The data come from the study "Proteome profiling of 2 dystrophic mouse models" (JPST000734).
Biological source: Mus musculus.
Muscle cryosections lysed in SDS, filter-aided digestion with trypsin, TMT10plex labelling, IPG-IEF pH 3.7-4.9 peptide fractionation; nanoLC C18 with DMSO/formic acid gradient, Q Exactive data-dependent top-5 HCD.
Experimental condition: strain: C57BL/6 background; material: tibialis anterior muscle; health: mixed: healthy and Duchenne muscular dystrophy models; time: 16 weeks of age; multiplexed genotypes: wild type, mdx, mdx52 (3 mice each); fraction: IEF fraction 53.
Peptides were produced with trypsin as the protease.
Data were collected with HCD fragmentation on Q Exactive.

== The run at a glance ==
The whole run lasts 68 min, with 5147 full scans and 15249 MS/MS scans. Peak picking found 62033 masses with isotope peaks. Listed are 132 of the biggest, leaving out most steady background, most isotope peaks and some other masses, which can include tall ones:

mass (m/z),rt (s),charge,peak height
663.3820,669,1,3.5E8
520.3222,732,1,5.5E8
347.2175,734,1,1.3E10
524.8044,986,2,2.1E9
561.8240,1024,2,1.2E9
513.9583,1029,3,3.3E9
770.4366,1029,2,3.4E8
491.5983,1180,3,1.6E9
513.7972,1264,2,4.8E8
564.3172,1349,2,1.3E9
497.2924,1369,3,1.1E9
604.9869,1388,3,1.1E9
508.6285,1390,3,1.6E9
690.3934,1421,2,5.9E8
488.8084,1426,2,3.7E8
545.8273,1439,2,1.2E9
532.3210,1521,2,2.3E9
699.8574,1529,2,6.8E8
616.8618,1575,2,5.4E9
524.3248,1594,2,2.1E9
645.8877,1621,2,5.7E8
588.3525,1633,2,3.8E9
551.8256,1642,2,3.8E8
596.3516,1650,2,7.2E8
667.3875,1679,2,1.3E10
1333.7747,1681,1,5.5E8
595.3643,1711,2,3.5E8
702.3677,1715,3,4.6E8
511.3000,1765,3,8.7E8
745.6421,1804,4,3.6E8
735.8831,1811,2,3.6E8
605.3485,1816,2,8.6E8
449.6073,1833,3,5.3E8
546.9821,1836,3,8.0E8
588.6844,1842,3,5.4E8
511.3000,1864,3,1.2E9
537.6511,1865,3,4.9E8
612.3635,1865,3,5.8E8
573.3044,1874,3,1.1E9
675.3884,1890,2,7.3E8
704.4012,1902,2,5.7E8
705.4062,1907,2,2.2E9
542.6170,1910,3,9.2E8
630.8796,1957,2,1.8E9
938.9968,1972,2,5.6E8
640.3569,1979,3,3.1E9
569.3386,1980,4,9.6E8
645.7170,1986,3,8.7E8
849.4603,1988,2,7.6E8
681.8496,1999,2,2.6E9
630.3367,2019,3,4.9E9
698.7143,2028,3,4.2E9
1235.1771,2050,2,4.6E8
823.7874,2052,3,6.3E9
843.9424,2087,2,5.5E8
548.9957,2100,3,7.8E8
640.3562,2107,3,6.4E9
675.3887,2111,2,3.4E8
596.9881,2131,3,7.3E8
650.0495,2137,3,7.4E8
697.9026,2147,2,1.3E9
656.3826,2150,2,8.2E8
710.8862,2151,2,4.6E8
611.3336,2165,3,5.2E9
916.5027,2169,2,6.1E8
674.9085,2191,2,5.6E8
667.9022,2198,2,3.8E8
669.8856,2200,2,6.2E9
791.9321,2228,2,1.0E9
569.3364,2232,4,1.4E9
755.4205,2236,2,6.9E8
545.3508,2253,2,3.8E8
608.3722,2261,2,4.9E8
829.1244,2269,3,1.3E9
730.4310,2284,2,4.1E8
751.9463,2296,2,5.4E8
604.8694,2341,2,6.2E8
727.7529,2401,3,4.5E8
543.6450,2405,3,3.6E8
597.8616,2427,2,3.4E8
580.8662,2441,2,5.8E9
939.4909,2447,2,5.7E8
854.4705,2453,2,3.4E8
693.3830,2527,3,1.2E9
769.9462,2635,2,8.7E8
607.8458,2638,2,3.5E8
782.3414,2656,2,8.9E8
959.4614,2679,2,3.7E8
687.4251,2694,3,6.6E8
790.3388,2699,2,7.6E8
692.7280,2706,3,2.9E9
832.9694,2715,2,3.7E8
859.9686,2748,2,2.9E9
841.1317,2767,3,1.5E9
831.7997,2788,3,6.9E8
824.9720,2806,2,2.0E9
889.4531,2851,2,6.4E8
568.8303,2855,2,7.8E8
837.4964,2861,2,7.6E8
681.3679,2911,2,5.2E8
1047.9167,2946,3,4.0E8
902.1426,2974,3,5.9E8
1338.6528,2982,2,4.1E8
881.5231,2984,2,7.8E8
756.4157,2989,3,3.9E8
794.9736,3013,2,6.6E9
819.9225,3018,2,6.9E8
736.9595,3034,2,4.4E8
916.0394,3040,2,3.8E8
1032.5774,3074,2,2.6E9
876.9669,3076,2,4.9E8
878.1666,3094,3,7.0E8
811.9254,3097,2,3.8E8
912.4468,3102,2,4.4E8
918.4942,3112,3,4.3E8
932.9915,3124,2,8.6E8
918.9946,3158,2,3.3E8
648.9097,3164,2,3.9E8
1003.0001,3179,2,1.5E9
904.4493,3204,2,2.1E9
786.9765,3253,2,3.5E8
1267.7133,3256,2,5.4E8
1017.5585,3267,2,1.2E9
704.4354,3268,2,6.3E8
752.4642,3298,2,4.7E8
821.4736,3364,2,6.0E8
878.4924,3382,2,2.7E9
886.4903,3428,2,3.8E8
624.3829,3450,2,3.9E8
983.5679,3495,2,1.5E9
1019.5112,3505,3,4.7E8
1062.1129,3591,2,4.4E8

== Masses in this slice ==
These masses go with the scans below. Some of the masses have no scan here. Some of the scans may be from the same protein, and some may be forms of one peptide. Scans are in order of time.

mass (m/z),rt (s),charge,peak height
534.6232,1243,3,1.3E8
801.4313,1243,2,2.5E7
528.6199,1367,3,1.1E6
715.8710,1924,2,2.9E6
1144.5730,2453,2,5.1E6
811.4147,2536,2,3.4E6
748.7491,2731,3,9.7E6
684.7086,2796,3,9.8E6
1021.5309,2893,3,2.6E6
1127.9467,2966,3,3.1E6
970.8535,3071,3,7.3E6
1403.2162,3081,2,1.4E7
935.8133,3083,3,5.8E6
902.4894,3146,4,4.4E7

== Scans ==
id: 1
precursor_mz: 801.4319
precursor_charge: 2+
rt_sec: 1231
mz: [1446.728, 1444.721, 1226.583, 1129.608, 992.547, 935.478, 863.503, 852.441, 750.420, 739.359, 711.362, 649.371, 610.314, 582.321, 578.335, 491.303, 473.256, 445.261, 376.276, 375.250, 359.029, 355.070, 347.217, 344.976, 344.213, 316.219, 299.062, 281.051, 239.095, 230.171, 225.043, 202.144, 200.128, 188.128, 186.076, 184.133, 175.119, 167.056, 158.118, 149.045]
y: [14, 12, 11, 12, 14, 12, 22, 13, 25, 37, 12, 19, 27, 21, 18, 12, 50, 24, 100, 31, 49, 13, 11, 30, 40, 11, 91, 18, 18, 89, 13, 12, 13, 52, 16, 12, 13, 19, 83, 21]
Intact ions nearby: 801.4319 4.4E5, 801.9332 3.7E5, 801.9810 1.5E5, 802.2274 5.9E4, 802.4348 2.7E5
Peak labels:
376.276	y1 +K[+229.1629]
491.303	y2 +D
578.335	y3 +S
649.371	y4 +A
750.420	y5 +T
863.503	y6 +L
992.547	y7 +E
1129.608	y8 +H
344.213	b1 +[+229.1629]-N
473.256	b2 +E
610.314	b3 +H
739.359	b4 +E
852.441	b5 +L
1226.583	b9
935.478	b6-H2O
316.219	a1
445.261	a2
582.321	a3
711.362	a4
230.171	whole tag
Candidates, best first:
- [+229.1629]-NEHELTASDK[+229.1629] | 99%
Source protein: Titin (Ttn, A2ASS6)

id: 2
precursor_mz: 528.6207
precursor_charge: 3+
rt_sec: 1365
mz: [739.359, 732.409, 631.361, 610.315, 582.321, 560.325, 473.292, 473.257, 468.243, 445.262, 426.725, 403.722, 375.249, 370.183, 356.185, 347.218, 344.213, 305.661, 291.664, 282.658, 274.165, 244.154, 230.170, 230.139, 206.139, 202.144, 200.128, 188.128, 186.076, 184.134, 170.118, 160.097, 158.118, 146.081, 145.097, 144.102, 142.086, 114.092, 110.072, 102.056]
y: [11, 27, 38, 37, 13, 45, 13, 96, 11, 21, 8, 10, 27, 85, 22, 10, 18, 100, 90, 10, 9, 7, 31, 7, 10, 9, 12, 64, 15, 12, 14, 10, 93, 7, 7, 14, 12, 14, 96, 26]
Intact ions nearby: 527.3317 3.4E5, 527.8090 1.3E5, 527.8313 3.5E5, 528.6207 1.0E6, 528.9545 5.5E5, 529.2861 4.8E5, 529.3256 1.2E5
Compared with scan 1, this peptide measures about 18.01 Da lighter. Recurring here: that scan's b1, b2, b3 and b4. Moved by the same mass: that scan's y2 to 473.292, y3 to 560.325, y4 to 631.361, y5 to 732.409.
Peak labels:
473.292	y2 +D[-18.0106]K[+229.1629]
560.325	y3 +S
631.361	y4 +A
732.409	y5 +T
344.213	b1 +[+229.1629]-N
473.257	b2 +E
610.315	b3 +H
305.661	b3^2
739.359	b4 +E
370.183	b4^2
426.725	b5^2 +L
468.243	b6-H2O^2
445.262	a2
582.321	a3
102.056	immonium E
110.072	immonium H
230.170	whole tag
Candidates, best first:
- [+229.1629]-NEHELTASD[-18.0106]K[+229.1629] | 90%
Source protein: Titin (Ttn, A2ASS6)

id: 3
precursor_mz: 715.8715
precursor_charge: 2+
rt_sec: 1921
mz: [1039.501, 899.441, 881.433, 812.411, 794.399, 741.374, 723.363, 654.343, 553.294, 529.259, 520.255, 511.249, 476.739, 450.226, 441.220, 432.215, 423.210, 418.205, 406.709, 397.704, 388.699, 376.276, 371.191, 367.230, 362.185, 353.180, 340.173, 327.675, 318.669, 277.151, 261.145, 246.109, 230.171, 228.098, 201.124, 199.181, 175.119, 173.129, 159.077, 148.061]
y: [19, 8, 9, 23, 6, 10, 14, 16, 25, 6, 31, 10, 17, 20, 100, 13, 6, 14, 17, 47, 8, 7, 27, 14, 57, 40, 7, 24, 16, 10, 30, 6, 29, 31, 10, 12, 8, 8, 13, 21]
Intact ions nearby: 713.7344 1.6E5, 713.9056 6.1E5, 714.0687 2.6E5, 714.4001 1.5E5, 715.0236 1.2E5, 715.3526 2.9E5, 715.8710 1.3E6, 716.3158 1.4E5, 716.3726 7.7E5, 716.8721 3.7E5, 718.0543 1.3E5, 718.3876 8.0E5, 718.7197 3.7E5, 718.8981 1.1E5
Peak labels:
148.061	y1 +E
261.145	y2 +L
367.230	b1 +[+229.1629]-H
553.294	b3 +GE
654.343	b4 +T
741.374	b5 +S
812.411	b6 +A
406.709	b6^2
899.441	b7 +S
450.226	b7^2
529.259	b9^2 +AS
723.363	b5-H2O
794.399	b6-H2O
397.704	b6-H2O^2
881.433	b7-H2O
441.220	b7-H2O^2
476.739	b8-H2O^2
1039.501	b9-H2O
520.255	b9-H2O^2
159.077	int SA
173.129	int SL-CO
201.124	int SL
228.098	int SAS-H2O
246.109	int SAS
230.171	whole tag
Candidates, best first:
- [+229.1629]-HGETSASASLLE | 99%
Source protein: Titin (Ttn, A2ASS6)

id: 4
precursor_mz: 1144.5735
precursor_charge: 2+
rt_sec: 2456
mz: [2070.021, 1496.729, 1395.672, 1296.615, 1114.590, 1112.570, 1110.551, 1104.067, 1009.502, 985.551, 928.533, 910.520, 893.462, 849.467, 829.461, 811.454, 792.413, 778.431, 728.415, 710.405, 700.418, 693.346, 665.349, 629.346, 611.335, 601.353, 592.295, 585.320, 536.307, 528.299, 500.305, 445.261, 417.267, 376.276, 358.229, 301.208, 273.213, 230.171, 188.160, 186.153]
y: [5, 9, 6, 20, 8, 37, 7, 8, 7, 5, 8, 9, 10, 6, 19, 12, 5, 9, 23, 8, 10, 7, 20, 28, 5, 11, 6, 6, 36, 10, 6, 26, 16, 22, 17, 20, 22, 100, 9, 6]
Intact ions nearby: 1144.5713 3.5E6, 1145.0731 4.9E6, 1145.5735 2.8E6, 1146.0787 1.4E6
Peak labels:
376.276	y1 +K[+229.1629]
536.307	y2 +C[+57.0215]
665.349	y3 +E
778.431	y4 +L
849.467	y5 +A
1009.502	y6 +C[+57.0215]
1110.551	y7 +T
1296.615	y9 +GE
1395.672	y10 +V
1496.729	y11 +T
301.208	b1 +[+229.1629]-A
358.229	b2 +G
445.261	b3 +S
592.295	b4 +M[+15.9949]
693.346	b5 +T
792.413	b6 +V
893.462	b7 +T
528.299	b4-CH4SO
629.346	b5-CH4SO
728.415	b6-CH4SO
829.461	b7-CH4SO
928.533	b8-CH4SO
985.551	b9-CH4SO
1114.590	b10-CH4SO
273.213	a1
417.267	a3
1112.570	precursor-CH4SO^2
230.171	whole tag
Candidates, best first:
- [+229.1629]-AGSM[+15.9949]TVTVGETC[+57.0215]ALEC[+57.0215]K[+229.1629] | 99%
Source protein: Titin (Ttn, A2ASS6)

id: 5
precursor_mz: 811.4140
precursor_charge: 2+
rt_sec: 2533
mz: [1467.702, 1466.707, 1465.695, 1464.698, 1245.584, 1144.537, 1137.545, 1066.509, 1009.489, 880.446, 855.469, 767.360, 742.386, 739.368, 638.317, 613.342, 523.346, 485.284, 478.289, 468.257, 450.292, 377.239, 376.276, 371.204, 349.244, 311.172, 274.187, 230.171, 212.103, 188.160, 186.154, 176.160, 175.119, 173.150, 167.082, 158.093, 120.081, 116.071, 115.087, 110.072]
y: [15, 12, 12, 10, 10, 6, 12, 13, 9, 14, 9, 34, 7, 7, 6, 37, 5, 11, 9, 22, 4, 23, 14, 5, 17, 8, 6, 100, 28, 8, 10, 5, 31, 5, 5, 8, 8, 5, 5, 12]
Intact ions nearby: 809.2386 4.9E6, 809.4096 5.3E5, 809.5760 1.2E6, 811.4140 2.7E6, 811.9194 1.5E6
Peak labels:
175.119	y1 +R
274.187	y2 +V
485.284	y4 +PN
613.342	y6 +GA
742.386	y7 +Q[+0.9840]
855.469	y8 +I
1144.537	y10 +C[+57.0215]E
1245.584	y11 +T
377.239	b1 +[+229.1629]-F
478.289	b2 +T
638.317	b3 +C[+57.0215]
767.360	b4 +E
880.446	b5 +I
1009.489	b6 +Q[+0.9840]
1066.509	b7 +G
1137.545	b8 +A
158.093	y1-NH3
371.204	y3-NH3
468.257	y4-NH3
349.244	a1
450.292	a2
739.368	a4
212.103	int PN
311.172	int PNV
120.081	immonium F
230.171	whole tag
Candidates, best first:
- [+229.1629]-FTC[+57.0215]EIQ[+0.9840]GAPNVR | 99%
Source protein: Titin (Ttn, A2ASS6)

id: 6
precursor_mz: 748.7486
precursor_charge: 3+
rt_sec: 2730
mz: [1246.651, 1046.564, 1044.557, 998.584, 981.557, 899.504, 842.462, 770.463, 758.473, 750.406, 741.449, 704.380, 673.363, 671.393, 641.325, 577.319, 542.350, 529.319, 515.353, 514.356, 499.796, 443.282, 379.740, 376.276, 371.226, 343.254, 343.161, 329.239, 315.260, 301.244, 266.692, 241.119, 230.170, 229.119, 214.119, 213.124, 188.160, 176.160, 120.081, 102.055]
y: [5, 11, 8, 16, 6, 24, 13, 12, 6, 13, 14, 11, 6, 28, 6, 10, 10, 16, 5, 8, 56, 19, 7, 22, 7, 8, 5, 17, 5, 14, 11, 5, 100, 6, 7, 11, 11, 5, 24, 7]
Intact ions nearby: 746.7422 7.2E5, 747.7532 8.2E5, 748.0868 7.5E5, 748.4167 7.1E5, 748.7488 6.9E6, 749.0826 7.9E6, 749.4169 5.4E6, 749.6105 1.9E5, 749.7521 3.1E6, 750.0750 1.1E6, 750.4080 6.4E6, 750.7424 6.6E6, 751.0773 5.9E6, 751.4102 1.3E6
Peak labels:
376.276	y1 +K[+229.1629]
266.692	y2^2 +R
758.473	y4 +PE
379.740	y4^2
998.584	y6 +PE[+14.0157]
499.796	y6^2
673.363	y9^2 +FAE
329.239	b1 +[+229.1629]-V
443.282	b2 +N
542.350	b3 +V
671.393	b4 +E
770.463	b5 +V
899.504	b6 +E
1046.564	b7 +F
1246.651	b9 +AE
515.353	y2-NH3
741.449	y4-NH3
371.226	y4-NH3^2
981.557	y6-NH3
301.244	a1
514.356	a3
213.124	int PE[+14.0157]-CO
214.119	int NV
229.119	int VE
241.119	int PE[+14.0157]
343.161	int NVE
102.055	immonium E
120.081	immonium F
230.170	whole tag
Candidates, best first:
- [+229.1629]-VNVEVEFAEPE[+14.0157]PERK[+229.1629] | 90%
Source protein: Titin (Ttn, A2ASS6)

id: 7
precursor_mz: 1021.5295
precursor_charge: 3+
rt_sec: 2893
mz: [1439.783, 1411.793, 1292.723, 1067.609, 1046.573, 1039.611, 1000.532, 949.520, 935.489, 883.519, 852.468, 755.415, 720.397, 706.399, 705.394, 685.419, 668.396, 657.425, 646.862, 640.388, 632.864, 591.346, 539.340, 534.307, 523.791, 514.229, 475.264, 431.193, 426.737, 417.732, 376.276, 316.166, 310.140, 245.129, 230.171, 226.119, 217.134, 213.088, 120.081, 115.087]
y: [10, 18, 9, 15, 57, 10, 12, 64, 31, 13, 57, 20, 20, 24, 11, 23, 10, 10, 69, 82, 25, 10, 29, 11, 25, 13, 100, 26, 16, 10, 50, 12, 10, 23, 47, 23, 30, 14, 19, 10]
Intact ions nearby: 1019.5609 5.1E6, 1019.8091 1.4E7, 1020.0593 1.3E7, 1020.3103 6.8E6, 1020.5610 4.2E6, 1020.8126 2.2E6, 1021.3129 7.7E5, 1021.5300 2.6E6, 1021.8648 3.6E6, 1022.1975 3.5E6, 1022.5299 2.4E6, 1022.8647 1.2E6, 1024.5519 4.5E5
Peak labels:
376.276	y1 +K[+229.1629]
539.340	y2 +Y
640.388	y3 +T
755.415	y4 +D
852.468	y5 +P
426.737	y5^2
949.520	y6 +P
475.264	y6^2
1046.573	y7 +P
523.791	y7^2
685.419	b4
883.519	b6 +PT
1067.609	b8 +PS
534.307	b8^2
1292.723	b10 +PQ
646.862	b10^2
1439.783	b11 +F
720.397	b11^2
935.489	b15^2
417.732	y5-H2O^2
668.396	b4-NH3
657.425	a4
1039.611	a8
1411.793	a11
213.088	int PD
217.134	int FP-CO
226.119	int PQ
245.129	int FP
310.140	int PPD
316.166	int PFA
431.193	int PFAD
120.081	immonium F
230.171	whole tag
Candidates, best first:
- [+229.1629]-VRAEPTPSPQFPFADM[+15.9949]PPPDTYK[+229.1629] | 99%
Source protein: Titin (Ttn, A2ASS6)

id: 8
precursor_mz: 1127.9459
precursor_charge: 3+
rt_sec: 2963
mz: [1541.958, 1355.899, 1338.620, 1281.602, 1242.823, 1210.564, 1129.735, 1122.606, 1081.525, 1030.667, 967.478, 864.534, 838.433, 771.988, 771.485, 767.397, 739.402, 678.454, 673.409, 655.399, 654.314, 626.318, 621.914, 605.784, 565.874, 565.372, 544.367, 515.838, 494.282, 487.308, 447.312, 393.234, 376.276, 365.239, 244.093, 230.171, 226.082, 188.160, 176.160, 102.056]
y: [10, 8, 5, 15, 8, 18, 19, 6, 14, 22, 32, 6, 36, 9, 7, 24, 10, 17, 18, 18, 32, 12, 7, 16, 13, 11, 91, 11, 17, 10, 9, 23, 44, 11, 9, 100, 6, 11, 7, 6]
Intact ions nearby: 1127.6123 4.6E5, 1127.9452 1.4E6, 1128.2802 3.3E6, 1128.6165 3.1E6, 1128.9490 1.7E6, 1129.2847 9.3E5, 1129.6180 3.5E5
Peak labels:
376.276	y1 +K[+229.1629]
447.312	y2 +A
544.367	y3 +P
673.409	y4 +E
1030.667	y5 +K[+229.1629]
515.838	y5^2
1129.735	y6 +V
565.372	y6^2
1242.823	y7 +I
621.914	y7^2
1355.899	y8 +L
678.454	y8^2
1541.958	y10 +GE
771.485	y10^2
864.534	y12^2 +SV
393.234	b1 +[+229.1629]-Y
494.282	b2 +T
654.314	b3 +C[+57.0215]
767.397	b4 +L
838.433	b5 +A
967.478	b6 +E
1081.525	b7 +N
1210.564	b8 +E
1281.602	b9 +A
1338.620	b10 +G
655.399	y4-H2O
365.239	a1
626.318	a3
739.402	a4
226.082	int EN-H2O
244.093	int EN
487.308	int K[+229.1629]E
102.056	immonium E
230.171	whole tag
565.874	y6^2 iso1
771.988	y10^2 iso1
Candidates, best first:
- [+229.1629]-YTC[+57.0215]LAENEAGSQTSVGELIVK[+229.1629]EPAK[+229.1629] | 99%
Source protein: Titin (Ttn, A2ASS6)

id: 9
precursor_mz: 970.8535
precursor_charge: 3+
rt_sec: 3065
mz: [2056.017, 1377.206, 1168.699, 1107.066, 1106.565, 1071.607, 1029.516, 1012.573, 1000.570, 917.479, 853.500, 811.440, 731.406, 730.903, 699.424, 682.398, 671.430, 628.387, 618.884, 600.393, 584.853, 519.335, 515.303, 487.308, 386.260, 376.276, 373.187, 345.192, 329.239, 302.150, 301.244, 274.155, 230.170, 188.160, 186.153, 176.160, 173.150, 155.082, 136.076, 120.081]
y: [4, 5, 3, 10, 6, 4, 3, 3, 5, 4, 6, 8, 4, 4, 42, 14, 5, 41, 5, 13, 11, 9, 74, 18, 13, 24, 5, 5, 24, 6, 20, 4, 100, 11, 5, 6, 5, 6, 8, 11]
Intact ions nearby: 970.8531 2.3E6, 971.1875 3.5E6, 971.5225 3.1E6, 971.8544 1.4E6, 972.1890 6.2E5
Peak labels:
376.276	y1 +K[+229.1629]
519.335	y2 +E[+14.0157]
682.398	y3 +Y
811.440	y4 +E
1168.699	y5 +K[+229.1629]
584.853	y5^2
730.903	y7^2 +YE
1106.565	y14^2
329.239	b1 +[+229.1629]-V
386.260	b2 +G
515.303	b3 +E
628.387	b4 +I
699.424	b5 +A
853.500	b7 +PG
1000.570	b8 +F
1071.607	b9 +A
301.244	a1
487.308	a3
600.393	a4
671.430	a5
155.082	int PG
302.150	int PGF
373.187	int APGF
120.081	immonium F
136.076	immonium Y
230.170	whole tag
731.406	y7^2 iso1
1107.066	y14^2 iso1
Candidates, best first:
- [+229.1629]-VGEIAPGFAYSEYEK[+229.1629]EYE[+14.0157]K[+229.1629] | 90%
Source protein: Titin (Ttn, A2ASS6)

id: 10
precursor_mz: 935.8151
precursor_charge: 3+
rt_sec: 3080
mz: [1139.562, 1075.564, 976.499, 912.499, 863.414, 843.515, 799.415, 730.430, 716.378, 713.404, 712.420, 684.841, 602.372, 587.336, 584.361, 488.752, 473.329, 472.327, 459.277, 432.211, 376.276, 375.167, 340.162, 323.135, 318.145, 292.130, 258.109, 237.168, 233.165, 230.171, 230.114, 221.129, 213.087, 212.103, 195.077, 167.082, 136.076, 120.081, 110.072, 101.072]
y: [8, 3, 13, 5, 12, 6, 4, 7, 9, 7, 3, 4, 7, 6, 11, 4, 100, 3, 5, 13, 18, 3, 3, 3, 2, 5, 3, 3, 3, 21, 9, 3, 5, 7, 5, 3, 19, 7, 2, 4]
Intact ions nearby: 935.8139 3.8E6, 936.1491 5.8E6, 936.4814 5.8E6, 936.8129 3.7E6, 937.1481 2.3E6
Peak labels:
376.276	y1 +K[+229.1629]
473.329	y2 +P
237.168	y2^2
602.372	y3 +E
730.430	y4 +Q
843.515	y5 +I
459.277	b2 +[+229.1629]-TQ
587.336	b3 +Q
716.378	b4 +E
863.414	b5 +M[+15.9949]
976.499	b6 +L
1139.562	b7 +Y
584.361	y3-H2O
712.420	y4-H2O
713.404	y4-NH3
799.415	b5-CH4SO
912.499	b6-CH4SO
1075.564	b7-CH4SO
212.103	int QT-H2O
230.114	int QT
258.109	int QE
292.130	int YQ
101.072	immonium Q
120.081	immonium F
136.076	immonium Y
230.171	whole tag
Candidates, best first:
- [+229.1629]-TQQEM[+15.9949]LYQTQMSTFIQEPK[+229.1629] | 99%
Source protein: Titin (Ttn, A2ASS6)

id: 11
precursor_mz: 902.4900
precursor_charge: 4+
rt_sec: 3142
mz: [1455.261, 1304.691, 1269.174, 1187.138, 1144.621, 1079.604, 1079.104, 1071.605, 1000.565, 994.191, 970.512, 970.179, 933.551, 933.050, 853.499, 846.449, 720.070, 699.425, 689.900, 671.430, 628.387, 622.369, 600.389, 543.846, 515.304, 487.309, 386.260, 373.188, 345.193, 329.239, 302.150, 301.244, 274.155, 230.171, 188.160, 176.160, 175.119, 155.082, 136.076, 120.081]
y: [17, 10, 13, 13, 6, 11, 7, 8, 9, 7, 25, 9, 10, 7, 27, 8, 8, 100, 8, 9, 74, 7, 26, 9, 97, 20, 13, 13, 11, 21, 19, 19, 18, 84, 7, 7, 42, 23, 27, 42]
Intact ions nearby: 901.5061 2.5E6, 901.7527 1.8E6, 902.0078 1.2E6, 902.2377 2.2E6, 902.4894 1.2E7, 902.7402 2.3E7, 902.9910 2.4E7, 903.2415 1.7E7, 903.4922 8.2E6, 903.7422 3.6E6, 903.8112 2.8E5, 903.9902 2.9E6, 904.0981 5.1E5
Against scan 9, the neutral mass is about 696.39 Da heavier. Recurring here: scan 9's b1, b2, b3, b4, b5, b7, b8 and b9. Shifted by that mass, divided by the ion's charge: that scan's y5^2 to 933.050 (y11^2 here), y7^2 to 1079.104 (y13^2 here).
Peak labels:
175.119	y1 +R
600.389	y5
543.846	y7^2 +K[+229.1629]E
689.900	y9^2 +YE
933.050	y11^2 +K[+229.1629]E
622.369	y11^3
1079.104	y13^2 +YE
1187.138	y15^2 +SE
970.179	y20^3
329.239	b1 +[+229.1629]-V
386.260	b2 +G
515.304	b3 +E
628.387	b4 +I
699.425	b5 +A
853.499	b7 +PG
1000.565	b8 +F
1071.605	b9 +A
301.244	a1
487.309	a3
671.430	a5
155.082	int PG
302.150	int PGF
373.188	int APGF
120.081	immonium F
136.076	immonium Y
230.171	whole tag
933.551	y11^2 iso1
970.512	y20^3 iso1
1079.604	y13^2 iso1
Candidates, best first:
- [+229.1629]-VGEIAPGFAYSEYEK[+229.1629]EYEK[+229.1629]EQALIR | 99%
Source protein: Titin (Ttn, A2ASS6)

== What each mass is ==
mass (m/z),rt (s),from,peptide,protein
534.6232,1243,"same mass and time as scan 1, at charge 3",[+229.1629]-NEHELTASDK[+229.1629],Ttn
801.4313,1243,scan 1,[+229.1629]-NEHELTASDK[+229.1629],Ttn
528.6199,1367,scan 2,[+229.1629]-NEHELTASD[-18.0106]K[+229.1629],Ttn
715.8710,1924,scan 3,[+229.1629]-HGETSASASLLE,Ttn
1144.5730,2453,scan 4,[+229.1629]-AGSM[+15.9949]TVTVGETC[+57.0215]ALEC[+57.0215]K[+229.1629],Ttn
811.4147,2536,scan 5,[+229.1629]-FTC[+57.0215]EIQ[+0.9840]GAPNVR,Ttn
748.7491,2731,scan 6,[+229.1629]-VNVEVEFAEPE[+14.0157]PERK[+229.1629],Ttn
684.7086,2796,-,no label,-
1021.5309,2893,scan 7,[+229.1629]-VRAEPTPSPQFPFADM[+15.9949]PPPDTYK[+229.1629],Ttn
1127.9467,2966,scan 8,[+229.1629]-YTC[+57.0215]LAENEAGSQTSVGELIVK[+229.1629]EPAK[+229.1629],Ttn
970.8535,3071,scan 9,[+229.1629]-VGEIAPGFAYSEYEK[+229.1629]EYE[+14.0157]K[+229.1629],Ttn
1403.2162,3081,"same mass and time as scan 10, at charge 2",[+229.1629]-TQQEM[+15.9949]LYQTQMSTFIQEPK[+229.1629],Ttn
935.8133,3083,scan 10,[+229.1629]-TQQEM[+15.9949]LYQTQMSTFIQEPK[+229.1629],Ttn
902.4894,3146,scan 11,[+229.1629]-VGEIAPGFAYSEYEK[+229.1629]EYEK[+229.1629]EQALIR,Ttn

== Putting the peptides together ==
- Scans 1, 2, 3, 4, 5, 6, 7, 8, 9, 10 and 11: 10 peptides of Titin (Ttn, A2ASS6). These scans cover residues 872-894, 1164-1175, 1185-1228, 1651-1665, 4363-4374, 4882-4906, 6348-6357 and 6598-6614 of its 35213 residues.